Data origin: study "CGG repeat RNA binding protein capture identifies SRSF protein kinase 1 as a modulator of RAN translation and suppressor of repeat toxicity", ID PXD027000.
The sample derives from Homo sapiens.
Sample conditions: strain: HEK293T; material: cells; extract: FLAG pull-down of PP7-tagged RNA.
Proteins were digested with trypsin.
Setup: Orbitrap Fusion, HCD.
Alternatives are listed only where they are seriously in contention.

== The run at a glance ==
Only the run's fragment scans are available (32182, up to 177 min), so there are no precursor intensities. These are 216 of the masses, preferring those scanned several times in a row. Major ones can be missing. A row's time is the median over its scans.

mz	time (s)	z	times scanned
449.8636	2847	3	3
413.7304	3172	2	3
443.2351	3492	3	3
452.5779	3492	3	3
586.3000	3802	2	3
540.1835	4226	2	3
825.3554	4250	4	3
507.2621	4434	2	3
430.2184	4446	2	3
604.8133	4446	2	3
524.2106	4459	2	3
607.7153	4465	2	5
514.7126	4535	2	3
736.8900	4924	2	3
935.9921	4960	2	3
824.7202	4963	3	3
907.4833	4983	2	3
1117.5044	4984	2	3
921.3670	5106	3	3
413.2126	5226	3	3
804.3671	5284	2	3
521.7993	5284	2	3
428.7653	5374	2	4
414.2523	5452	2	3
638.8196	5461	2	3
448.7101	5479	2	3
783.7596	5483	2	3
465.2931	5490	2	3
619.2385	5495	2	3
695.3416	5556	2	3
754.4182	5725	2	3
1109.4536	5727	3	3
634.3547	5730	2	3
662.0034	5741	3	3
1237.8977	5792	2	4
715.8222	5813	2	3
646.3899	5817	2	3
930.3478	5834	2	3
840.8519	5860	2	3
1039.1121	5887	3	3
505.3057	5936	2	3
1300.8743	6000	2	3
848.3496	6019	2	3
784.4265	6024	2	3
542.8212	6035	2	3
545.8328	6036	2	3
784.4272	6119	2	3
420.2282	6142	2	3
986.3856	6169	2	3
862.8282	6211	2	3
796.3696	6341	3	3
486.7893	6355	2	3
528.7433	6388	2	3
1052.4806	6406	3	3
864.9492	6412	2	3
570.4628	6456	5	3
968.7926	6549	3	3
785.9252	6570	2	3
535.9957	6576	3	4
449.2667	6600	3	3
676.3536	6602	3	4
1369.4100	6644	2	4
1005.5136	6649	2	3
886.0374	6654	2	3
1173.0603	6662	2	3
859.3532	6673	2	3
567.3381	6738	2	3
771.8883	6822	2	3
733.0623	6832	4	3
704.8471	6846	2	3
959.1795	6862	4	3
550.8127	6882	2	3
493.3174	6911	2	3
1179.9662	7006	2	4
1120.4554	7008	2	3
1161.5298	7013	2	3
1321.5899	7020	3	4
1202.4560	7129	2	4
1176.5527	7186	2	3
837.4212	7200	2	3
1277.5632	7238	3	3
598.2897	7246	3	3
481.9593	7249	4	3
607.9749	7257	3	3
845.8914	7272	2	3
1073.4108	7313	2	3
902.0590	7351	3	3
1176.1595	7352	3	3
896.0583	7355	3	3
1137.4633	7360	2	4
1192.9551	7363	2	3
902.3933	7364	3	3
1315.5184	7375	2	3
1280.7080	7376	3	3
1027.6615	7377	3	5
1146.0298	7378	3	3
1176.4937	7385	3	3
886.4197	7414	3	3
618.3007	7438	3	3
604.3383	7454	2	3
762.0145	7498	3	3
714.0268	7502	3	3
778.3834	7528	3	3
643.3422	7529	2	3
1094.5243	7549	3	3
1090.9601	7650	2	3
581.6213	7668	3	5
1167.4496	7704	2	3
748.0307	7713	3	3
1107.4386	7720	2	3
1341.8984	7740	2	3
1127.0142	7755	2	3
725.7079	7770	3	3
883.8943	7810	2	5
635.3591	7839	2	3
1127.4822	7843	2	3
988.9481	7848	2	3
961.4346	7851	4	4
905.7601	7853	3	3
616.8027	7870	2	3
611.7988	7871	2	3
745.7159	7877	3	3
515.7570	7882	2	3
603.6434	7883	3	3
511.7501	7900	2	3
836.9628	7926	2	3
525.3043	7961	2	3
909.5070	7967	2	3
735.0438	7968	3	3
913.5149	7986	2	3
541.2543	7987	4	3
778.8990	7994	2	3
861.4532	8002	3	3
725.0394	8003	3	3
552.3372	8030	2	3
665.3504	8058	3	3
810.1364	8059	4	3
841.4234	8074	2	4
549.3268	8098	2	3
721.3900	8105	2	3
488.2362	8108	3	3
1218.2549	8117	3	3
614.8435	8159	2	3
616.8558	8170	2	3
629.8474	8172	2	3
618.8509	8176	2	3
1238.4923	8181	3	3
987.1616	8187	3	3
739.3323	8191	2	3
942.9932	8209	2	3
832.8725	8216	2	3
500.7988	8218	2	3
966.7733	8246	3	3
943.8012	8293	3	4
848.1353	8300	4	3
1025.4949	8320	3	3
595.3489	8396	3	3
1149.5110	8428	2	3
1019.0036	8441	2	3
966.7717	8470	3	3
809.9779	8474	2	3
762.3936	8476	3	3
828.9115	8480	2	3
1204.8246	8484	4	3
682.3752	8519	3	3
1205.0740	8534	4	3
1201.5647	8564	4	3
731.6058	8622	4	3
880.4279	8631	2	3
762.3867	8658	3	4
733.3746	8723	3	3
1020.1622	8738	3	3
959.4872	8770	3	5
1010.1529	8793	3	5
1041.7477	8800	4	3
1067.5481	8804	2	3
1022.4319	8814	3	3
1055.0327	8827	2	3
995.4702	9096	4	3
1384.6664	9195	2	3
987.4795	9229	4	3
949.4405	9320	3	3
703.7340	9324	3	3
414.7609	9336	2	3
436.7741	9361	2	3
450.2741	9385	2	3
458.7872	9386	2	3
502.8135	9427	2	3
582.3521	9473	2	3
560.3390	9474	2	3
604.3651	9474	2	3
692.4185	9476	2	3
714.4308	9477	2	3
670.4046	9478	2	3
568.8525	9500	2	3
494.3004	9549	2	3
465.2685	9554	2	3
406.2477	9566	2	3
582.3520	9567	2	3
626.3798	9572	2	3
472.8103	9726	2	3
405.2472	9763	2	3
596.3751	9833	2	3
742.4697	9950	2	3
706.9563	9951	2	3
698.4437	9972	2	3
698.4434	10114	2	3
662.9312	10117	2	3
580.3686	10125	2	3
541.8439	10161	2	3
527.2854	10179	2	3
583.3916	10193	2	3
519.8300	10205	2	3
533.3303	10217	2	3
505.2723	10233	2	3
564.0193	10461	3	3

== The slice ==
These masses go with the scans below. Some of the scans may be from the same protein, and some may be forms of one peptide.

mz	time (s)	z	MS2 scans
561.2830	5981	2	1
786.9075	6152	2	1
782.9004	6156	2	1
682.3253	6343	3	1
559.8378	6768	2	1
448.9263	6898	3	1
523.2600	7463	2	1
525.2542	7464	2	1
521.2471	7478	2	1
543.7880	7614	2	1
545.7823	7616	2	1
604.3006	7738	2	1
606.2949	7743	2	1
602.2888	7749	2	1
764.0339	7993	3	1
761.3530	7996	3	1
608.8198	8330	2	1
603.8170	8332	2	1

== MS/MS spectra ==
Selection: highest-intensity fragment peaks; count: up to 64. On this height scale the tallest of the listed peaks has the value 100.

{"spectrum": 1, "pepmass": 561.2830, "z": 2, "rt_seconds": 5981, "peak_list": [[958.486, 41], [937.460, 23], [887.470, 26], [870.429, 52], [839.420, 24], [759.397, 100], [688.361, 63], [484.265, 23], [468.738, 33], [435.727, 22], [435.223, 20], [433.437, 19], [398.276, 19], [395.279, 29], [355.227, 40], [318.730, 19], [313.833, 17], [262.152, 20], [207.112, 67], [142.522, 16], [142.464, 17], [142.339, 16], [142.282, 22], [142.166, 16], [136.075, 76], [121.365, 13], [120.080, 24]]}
Assignment: YAQAGFEGFK[Label:2H(4)], almost certain, 99%
Assignments: 759.397 y7 | 136.075 imm Y | 207.112 a2 | 688.361 y6 | 870.429 y8-NH3 | 958.486 y9 | 355.227 y3 | 887.470 y8 | 120.080 imm F | 484.265 y4 | 435.727 y8-H2O^2+i | 435.223 y8-H2O^2

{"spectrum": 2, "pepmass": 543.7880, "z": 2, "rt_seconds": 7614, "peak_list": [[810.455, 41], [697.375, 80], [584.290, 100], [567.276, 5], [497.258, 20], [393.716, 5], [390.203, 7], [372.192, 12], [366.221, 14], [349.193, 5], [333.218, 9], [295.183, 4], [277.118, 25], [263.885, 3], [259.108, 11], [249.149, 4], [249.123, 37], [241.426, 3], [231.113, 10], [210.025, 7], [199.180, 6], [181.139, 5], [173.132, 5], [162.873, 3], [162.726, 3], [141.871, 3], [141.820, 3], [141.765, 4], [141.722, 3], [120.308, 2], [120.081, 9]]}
Assignment: EFLLSMANR[Label:13C(6)], almost certain, 99%
Assignments: 584.290 y5 | 697.375 y6 | 810.455 y7 | 249.123 a2 | 277.118 b2 | 497.258 y4 | 366.221 y3 | 372.192 b3-H2O | 259.108 b2-H2O | 120.081 imm F | 390.203 b3 | 349.193 y6^2 | 181.139 y1 | 295.183 y2

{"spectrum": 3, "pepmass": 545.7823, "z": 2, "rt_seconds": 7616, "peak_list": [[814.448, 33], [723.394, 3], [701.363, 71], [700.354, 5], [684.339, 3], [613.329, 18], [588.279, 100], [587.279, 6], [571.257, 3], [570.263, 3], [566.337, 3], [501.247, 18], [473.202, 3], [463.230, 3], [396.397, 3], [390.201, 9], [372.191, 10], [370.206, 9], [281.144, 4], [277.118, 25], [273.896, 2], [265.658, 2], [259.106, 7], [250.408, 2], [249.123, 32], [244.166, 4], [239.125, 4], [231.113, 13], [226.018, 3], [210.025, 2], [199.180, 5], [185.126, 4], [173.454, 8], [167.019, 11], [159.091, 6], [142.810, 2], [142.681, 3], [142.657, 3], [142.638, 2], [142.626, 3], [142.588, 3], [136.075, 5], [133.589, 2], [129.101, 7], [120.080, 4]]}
Relative to scan 2, this peptide measures about 3.99 Da heavier. The peaks in common include that scan's b2 and b3. Shifted by that mass: that scan's y1 to 185.126, y3 to 370.206, y4 to 501.247, y5 to 588.279, y6 to 701.363.
Assignment: EFLLSMANR[Label:13C(6)15N(4)], almost certain, 99%
Assignments: 588.279 y5 | 701.363 y6 | 814.448 y7 | 249.123 a2 | 277.118 b2 | 501.247 y4 | 372.191 b3-H2O | 370.206 y3 | 390.201 b3 | 259.106 b2-H2O | 120.080 imm F | 185.126 y1 | 571.257 y5-NH3 | 684.339 y6-NH3 | 570.263 y5-H2O

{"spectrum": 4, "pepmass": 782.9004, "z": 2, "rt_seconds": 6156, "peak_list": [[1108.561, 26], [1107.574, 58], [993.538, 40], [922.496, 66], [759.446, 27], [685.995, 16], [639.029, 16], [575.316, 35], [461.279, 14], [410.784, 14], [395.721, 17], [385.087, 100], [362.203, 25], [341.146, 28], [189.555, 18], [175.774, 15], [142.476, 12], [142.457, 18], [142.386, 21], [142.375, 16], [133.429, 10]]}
Assignment: VDGSVNAYAINVSQK, almost certain, 99%
Assignments: 922.496 y8 | 1107.574 y10 | 993.538 y9 | 575.316 y5 | 341.146 b4-H2O | 759.446 y7 | 362.203 y3 | 461.279 y4

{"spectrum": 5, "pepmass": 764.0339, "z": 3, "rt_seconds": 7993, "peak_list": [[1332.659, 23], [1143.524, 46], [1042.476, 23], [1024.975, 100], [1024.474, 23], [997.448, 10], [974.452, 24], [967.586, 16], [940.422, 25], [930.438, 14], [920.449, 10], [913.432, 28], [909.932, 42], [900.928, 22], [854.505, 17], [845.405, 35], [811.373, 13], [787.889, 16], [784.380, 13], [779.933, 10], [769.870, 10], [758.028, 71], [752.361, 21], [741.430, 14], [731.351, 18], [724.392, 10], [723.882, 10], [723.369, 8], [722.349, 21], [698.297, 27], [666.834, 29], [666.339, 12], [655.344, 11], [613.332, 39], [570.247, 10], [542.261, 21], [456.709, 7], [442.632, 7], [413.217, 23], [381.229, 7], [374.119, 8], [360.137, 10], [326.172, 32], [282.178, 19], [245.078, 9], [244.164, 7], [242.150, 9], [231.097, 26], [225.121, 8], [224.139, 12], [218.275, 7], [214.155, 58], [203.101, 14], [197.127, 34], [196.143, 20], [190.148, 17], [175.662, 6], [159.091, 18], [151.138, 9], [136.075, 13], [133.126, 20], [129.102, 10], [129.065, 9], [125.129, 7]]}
Assignment: QITEEDLEGK[Label:2H(4)]TEEEIEMMK[Label:2H(4)], almost certain, 99%
Assignments: 1024.975 y17^2 | 758.028 precursor-H2O^3 | 214.155 a2 | 1143.524 y9 | 909.932 y15^2 | 845.405 y14^2 | 326.172 b3-NH3 | 666.834 y11^2 | 913.432 y7 | 698.297 b6-H2O | 231.097 internal-TE | 940.422 b8-H2O | 974.452 y16^2 | 1332.659 y11 | 1042.476 y8 | 413.217 y3 | 900.928 y15-H2O^2 | 542.261 y4 | 722.349 y12-H2O^2 | 133.126 y1-H2O | 282.178 y2 | 731.351 y12^2 | 190.148 internal-GK[Label:2H(4)] | 787.889 y13^2 | 203.101 internal-TE-CO | 930.438 b16-H2O^2 | 784.380 y6 | 811.373 b7-H2O | 224.139 b2-H2O | 655.344 y5 | 997.448 b9-H2O | 360.137 internal-TEE | 151.138 y1 | 245.078 internal-ED | 242.150 b2 | 225.121 b2-NH3 | 374.119 internal-EED

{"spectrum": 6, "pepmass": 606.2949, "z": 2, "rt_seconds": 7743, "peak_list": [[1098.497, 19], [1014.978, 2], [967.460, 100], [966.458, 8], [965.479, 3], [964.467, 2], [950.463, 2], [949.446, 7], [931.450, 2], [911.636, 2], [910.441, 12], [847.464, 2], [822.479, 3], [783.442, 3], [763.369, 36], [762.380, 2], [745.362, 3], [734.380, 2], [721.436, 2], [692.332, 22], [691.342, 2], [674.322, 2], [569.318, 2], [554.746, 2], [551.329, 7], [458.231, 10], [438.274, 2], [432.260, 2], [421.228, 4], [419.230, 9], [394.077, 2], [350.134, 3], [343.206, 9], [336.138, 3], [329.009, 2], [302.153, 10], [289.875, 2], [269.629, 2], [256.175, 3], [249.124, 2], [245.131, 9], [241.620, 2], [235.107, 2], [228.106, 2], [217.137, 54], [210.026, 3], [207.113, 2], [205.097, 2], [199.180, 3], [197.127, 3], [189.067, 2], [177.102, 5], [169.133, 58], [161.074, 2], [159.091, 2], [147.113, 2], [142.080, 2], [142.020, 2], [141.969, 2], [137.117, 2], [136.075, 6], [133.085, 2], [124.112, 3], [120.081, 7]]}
Assignment: LMGFASFDSTK[Label:13C(6)15N(2)], almost certain, 99%
Assignments: 967.460 y9 | 217.137 a2 | 763.369 y7 | 692.332 y6 | 1098.497 y10 | 910.441 y8 | 302.153 b3 | 458.231 y4 | 343.206 y3 | 245.131 b2 | 120.081 imm F | 949.446 y9-H2O | 177.102 internal-GF-CO | 256.175 y2 | 350.134 internal-SFD | 336.138 internal-MGF | 745.362 y7-H2O | 137.117 y1-H2O | 674.322 y6-H2O | 189.067 internal-MG | 207.113 internal-SF-CO | 161.074 internal-MG-CO | 235.107 internal-SF | 205.097 internal-GF

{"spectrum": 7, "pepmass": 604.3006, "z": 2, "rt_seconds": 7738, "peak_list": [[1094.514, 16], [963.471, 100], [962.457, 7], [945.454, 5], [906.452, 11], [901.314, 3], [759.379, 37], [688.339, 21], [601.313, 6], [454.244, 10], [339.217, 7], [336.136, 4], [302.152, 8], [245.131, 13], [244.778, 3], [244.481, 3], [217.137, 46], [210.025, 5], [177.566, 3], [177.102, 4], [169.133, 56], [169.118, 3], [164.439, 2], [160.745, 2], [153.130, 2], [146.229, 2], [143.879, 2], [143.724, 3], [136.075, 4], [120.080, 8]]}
Compared with scan 6, this peptide measures about 3.99 Da lighter. The peaks in common include scan 6's b2 and b3. Moved by the same mass: that scan's y3 to 339.217, y4 to 454.244, y6 to 688.339, y7 to 759.379, y8 to 906.452.
Assignment: LMGFASFDSTK[Label:2H(4)], almost certain, 99%
Assignments: 963.471 y9 | 217.137 a2 | 759.379 y7 | 688.339 y6 | 1094.514 y10 | 245.131 b2 | 906.452 y8 | 454.244 y4 | 302.152 b3 | 120.080 imm F | 339.217 y3 | 601.313 y5 | 945.454 y9-H2O | 336.136 internal-MGF

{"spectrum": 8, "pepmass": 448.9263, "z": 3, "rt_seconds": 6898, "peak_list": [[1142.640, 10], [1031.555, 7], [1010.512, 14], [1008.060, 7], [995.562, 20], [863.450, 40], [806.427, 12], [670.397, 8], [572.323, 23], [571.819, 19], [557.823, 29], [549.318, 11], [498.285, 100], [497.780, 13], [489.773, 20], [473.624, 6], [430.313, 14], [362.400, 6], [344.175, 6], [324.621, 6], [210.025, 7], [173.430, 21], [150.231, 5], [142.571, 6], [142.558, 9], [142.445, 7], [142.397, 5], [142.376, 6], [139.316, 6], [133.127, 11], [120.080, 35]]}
Assignment: K[Label:2H(4)]GGFNR[Label:13C(6)]PLDFIA, about even, 50%
Assignments: 498.285 b9^2 | 120.080 imm F | 572.323 b10^2+i | 489.773 b9-NH3^2 | 995.562 b9 | 571.819 b10^2 | 1142.640 b10 | 670.397 b6

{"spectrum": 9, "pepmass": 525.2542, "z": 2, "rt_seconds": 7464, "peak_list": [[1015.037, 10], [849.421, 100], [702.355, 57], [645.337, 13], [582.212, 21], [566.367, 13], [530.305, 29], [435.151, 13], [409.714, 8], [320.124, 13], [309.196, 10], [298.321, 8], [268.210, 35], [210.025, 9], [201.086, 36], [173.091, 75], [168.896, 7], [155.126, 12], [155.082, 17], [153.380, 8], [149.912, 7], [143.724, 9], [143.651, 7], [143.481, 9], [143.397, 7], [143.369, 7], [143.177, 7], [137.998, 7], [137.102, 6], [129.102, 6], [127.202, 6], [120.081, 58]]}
Assignment: AEFGDFDIK[Label:13C(6)15N(2)], almost certain, 99%
Assignments: 849.421 y7 | 173.091 a2 | 120.081 imm F | 702.355 y6 | 201.086 b2 | 268.210 y2 | 530.305 y4 | 435.151 internal-GDFD | 645.337 y5 | 320.124 internal-FGD | 155.126 y1

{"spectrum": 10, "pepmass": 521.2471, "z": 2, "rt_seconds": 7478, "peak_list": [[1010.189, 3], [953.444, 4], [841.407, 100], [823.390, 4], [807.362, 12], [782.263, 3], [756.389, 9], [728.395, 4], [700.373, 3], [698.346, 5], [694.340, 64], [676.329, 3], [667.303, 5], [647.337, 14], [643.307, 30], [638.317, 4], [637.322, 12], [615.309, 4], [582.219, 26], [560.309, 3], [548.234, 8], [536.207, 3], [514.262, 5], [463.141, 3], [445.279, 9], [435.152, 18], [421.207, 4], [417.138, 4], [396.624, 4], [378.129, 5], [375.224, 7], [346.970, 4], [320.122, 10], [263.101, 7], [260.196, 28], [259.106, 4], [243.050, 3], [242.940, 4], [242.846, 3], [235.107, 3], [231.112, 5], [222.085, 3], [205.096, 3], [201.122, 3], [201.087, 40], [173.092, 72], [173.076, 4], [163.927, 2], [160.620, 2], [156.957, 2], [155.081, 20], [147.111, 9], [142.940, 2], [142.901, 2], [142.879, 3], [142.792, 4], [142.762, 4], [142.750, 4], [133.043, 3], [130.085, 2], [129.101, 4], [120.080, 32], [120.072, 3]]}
Relative to scan 9, the neutral mass is about 8.01 Da lighter. Shared peaks include that scan's b2. Shifted by that mass: that scan's y1 to 147.111, y2 to 260.196, y5 to 637.322, y6 to 694.340, y7 to 841.407.
Assignment: AEFGDFDIK, almost certain, 98%
Assignments: 841.407 y7 | 173.092 a2 | 694.340 y6 | 201.087 b2 | 120.080 imm F | 260.196 y2 | 435.152 internal-GDFD | 637.322 y5 | 320.122 internal-FGD | 147.111 y1 | 263.101 internal-DF | 375.224 y3 | 378.129 internal-DFD | 129.101 y1-H2O | 823.390 y7-H2O | 421.207 y7^2 | 676.329 y6-H2O | 235.107 internal-DF-CO | 205.096 internal-FG | 130.085 y1-NH3

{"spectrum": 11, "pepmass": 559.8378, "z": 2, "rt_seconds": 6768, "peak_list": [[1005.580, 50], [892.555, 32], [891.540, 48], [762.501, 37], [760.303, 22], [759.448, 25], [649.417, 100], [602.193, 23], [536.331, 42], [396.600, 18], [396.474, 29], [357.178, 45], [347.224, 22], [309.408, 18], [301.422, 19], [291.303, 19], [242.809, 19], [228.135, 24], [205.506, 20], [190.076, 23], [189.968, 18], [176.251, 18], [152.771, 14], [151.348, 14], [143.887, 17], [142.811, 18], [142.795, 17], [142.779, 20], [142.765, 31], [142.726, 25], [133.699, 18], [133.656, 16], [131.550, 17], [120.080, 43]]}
Assignment: INEILSNALK[Label:2H(4)], almost certain, 99%
Assignments: 649.417 y6 | 1005.580 y9 | 891.540 y8 | 357.178 b3 | 536.331 y5 | 762.501 y7 | 228.135 b2

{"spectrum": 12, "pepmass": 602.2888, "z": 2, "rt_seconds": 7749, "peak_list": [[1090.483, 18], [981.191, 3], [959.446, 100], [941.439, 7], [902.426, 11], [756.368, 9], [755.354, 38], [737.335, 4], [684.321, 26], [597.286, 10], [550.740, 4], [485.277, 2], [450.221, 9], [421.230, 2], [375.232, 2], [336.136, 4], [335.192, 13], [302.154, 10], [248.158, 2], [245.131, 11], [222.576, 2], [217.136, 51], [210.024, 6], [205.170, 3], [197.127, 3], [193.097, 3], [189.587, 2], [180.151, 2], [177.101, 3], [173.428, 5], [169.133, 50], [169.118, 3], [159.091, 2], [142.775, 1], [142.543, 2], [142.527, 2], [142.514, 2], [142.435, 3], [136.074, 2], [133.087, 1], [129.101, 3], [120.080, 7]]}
Against scan 7, this peptide measures about 4.02 Da lighter. Shared peaks include that scan's b2 and b3. Shifted by that mass: that scan's y3 to 335.192, y4 to 450.221, y5 to 597.286, y6 to 684.321, y7 to 755.354.
Assignment: LMGFASFDSTK, almost certain, 99%
Assignments: 959.446 y9 | 217.136 a2 | 755.354 y7 | 684.321 y6 | 1090.483 y10 | 335.192 y3 | 902.426 y8 | 245.131 b2 | 302.154 b3 | 597.286 y5 | 450.221 y4 | 941.439 y9-H2O | 120.080 imm F | 336.136 internal-MGF | 737.335 y7-H2O | 129.101 y1-H2O | 248.158 y2

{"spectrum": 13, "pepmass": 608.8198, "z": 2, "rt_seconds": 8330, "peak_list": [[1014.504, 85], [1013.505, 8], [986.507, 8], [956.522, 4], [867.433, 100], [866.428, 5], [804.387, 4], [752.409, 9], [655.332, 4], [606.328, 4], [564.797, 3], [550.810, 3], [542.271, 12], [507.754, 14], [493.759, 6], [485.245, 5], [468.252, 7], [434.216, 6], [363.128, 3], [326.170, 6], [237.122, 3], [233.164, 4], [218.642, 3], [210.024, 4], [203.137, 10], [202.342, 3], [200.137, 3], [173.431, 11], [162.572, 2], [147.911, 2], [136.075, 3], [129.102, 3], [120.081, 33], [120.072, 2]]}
Assignment: GGFNR[Label:13C(6)15N(4)]PLDFIA, more likely than not, 70%
Assignments: 867.433 b8 | 1014.504 b9 | 120.081 imm F | 507.754 b9^2 | 542.271 b5 | 203.137 y2 | 752.409 b7 | 986.507 a9 | 434.216 b8^2 | 326.170 internal-PLD

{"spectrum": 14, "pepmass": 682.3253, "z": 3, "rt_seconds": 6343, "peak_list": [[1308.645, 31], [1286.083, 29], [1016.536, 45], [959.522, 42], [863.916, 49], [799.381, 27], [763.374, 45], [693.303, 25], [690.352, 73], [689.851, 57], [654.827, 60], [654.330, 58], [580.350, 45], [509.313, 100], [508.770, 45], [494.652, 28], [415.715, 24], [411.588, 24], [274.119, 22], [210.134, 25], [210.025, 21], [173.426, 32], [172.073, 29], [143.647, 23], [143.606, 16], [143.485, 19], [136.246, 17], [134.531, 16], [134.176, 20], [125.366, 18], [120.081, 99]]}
Assignment: GNFGGSFAGSFGGAGGHAPGVAR[Label:13C(6)15N(4)], highly likely, 90%
Assignments: 509.313 y5 | 120.081 imm F | 690.352 y16^2+i | 654.827 y15^2+i | 654.330 y15^2 | 689.851 y16^2 | 863.916 y20^2 | 1016.536 y12 | 580.350 y6 | 763.374 y17^2 | 508.770 y12^2 | 959.522 y11 | 172.073 b2

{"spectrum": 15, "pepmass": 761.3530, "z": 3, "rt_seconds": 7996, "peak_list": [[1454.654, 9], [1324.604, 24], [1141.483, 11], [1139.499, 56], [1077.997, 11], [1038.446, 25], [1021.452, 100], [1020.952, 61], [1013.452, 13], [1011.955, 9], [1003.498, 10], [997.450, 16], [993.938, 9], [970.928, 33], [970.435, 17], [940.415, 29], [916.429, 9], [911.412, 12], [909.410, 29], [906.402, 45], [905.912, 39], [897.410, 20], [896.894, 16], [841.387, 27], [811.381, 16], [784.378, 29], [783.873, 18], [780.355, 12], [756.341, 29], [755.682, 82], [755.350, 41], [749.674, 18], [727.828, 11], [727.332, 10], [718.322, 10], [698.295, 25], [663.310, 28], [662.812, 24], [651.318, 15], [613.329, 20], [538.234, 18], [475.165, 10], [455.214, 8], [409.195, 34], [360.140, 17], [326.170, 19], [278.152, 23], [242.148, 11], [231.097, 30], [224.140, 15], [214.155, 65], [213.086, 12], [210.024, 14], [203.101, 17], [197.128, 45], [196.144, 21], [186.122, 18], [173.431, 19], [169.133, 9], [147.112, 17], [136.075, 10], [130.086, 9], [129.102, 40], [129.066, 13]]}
Compared with scan 5, the neutral mass is about 8.04 Da lighter. The peaks in common include that scan's b2. Shifted by that mass, divided by the ion's charge: scan 5's y11 to 1324.604, y11^2 to 662.812, y12^2 to 727.332, y13^2 to 783.873, y14^2 to 841.387.
Assignment: QITEEDLEGKTEEEIEMMK, almost certain, 99%
Assignments: 1021.452 y17^2+i | 755.682 precursor-NH3^3 | 214.155 a2 | 1020.952 y17^2 | 1139.499 y9 | 755.350 precursor-H2O^3 | 129.102 y1-H2O | 905.912 y15^2 | 409.195 y3 | 231.097 internal-TE | 909.410 y7 | 784.378 y13^2+i | 940.415 b8-H2O | 663.310 y11^2+i | 841.387 y14^2 | 1038.446 y8 | 698.295 b6-H2O | 1324.604 y11 | 662.812 y11^2 | 278.152 y2 | 897.410 y15-NH3^2 | 326.170 y5^2 | 186.122 internal-GK | 538.234 y4 | 783.873 y13^2 | 360.140 internal-TEE | 203.101 internal-TE-CO | 147.112 y1 | 970.435 y16^2 | 997.450 b9-H2O | 811.381 b7-H2O | 896.894 y15-H2O^2 | 224.140 b2-H2O | 651.318 y5 | 780.355 y6 | 213.086 internal-TE-H2O | 242.148 b2 | 727.828 y12^2+i | 727.332 y12^2 | 718.322 y12-H2O^2 | 475.165 internal-TEED | 993.938 b17-H2O^2 | 1011.955 y17-H2O^2 | 130.086 y1-NH3 | 455.214 y7^2

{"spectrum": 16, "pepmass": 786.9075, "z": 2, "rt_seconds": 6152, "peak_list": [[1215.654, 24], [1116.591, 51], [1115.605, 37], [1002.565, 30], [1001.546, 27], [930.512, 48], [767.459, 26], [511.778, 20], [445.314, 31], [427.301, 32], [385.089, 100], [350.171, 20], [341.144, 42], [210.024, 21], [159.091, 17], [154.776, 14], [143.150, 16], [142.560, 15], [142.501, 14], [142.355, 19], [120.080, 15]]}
Against scan 4, this peptide measures about 8.01 Da heavier. Shifted by that mass: scan 4's y7 to 767.459, y8 to 930.512, y9 to 1001.546, y10 to 1115.605.
Assignment: VDGSVNAYAINVSQK[Label:13C(6)15N(2)], highly likely, 90%
Assignments: 930.512 y8 | 341.144 b4-H2O | 1115.605 y10 | 1001.546 y9 | 767.459 y7

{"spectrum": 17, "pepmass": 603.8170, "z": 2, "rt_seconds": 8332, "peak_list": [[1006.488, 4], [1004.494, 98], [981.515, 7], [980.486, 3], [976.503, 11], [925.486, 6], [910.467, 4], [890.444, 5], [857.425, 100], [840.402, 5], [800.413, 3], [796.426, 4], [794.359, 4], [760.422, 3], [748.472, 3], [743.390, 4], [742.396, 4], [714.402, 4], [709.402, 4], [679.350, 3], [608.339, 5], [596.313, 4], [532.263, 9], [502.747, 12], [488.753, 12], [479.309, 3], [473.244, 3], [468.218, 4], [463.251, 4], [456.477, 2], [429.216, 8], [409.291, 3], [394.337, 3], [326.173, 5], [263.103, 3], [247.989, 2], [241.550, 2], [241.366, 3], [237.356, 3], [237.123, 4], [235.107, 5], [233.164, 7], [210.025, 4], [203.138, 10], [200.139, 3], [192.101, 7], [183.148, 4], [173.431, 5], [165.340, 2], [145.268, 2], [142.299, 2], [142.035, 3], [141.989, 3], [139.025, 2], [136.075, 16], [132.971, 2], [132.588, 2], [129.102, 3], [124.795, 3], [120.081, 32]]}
Assignment: GGFNRPLDFIA, highly likely, 90%
Assignments: 857.425 b8 | 1004.494 b9 | 120.081 imm F | 502.747 b9^2 | 976.503 a9 | 203.138 y2 | 532.263 b5 | 429.216 b8^2 | 235.107 internal-DF-CO | 326.173 internal-PLD | 840.402 b8-NH3 | 742.396 b7 | 714.402 a7 | 263.103 internal-DF

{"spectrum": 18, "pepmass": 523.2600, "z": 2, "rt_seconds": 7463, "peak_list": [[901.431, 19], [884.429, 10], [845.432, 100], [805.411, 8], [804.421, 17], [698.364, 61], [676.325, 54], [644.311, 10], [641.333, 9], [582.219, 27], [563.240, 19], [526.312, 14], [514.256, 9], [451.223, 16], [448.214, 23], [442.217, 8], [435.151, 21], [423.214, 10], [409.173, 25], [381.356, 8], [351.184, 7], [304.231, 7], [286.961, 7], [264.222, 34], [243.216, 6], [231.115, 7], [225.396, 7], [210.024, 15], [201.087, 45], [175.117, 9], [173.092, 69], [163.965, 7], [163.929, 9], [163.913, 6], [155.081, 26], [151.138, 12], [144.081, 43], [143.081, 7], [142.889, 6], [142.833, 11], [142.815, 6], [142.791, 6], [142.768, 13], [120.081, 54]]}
Compared with scan 10, the neutral mass is about 4.03 Da heavier. Recurring here: scan 10's b2. Moved by the same mass: that scan's y1 to 151.138, y2 to 264.222, y6 to 698.364, y7 to 845.432.
Assignment: AEFGDFDIK[Label:2H(4)], almost certain, 99%
Assignments: 845.432 y7 | 173.092 a2 | 698.364 y6 | 120.081 imm F | 201.087 b2 | 264.222 y2 | 435.151 internal-GDFD | 526.312 y4 | 151.138 y1 | 514.256 precursor-H2O^2

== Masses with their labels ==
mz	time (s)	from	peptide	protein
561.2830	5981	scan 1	YAQAGFEGFK[Label:2H(4)]	SNRNP200
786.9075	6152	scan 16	VDGSVNAYAINVSQK[Label:13C(6)15N(2)]	SNRNP27
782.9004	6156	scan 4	VDGSVNAYAINVSQK	SNRNP27
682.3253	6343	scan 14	GNFGGSFAGSFGGAGGHAPGVAR[Label:13C(6)15N(4)]	HNRNPM
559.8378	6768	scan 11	INEILSNALK[Label:2H(4)]	HNRNPM
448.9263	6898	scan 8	K[Label:2H(4)]GGFNR[Label:13C(6)]PLDFIA (uncertain)	SNRNP27, if the peptide is right
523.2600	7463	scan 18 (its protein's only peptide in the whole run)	AEFGDFDIK[Label:2H(4)]	PHF6 (rests on one peptide)
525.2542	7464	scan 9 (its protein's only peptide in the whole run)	AEFGDFDIK[Label:13C(6)15N(2)]	PHF6 (rests on one peptide)
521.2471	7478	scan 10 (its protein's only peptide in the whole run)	AEFGDFDIK	PHF6 (rests on one peptide)
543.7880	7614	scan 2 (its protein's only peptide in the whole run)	EFLLSMANR[Label:13C(6)]	PPIG (rests on one peptide)
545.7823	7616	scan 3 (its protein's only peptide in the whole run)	EFLLSMANR[Label:13C(6)15N(4)]	PPIG (rests on one peptide)
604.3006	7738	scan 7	LMGFASFDSTK[Label:2H(4)]	SNRNP27
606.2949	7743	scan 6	LMGFASFDSTK[Label:13C(6)15N(2)]	SNRNP27
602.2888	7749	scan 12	LMGFASFDSTK	SNRNP27
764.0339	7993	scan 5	QITEEDLEGK[Label:2H(4)]TEEEIEMMK[Label:2H(4)]	SNRNP27
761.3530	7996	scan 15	QITEEDLEGKTEEEIEMMK	SNRNP27
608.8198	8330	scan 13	GGFNR[Label:13C(6)15N(4)]PLDFIA (uncertain)	SNRNP27, if the peptide is right
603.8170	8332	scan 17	GGFNRPLDFIA	SNRNP27

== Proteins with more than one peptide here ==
- Scans 4, 5, 6, 7, 12, 15, 16 and 17: 4 peptides of U4/U6.U5 small nuclear ribonucleoprotein 27 kDa protein (SNRNP27, Q8WVK2). These scans cover residues 87-116, 120-134 and 145-155 of its 155 residues. Scans 8 and 13 may belong here too.
- Scans 11 and 14: 2 peptides of Heterogeneous nuclear ribonucleoprotein M (HNRNPM, P52272). These scans cover residues 372-381 and 628-650 of its 730 residues.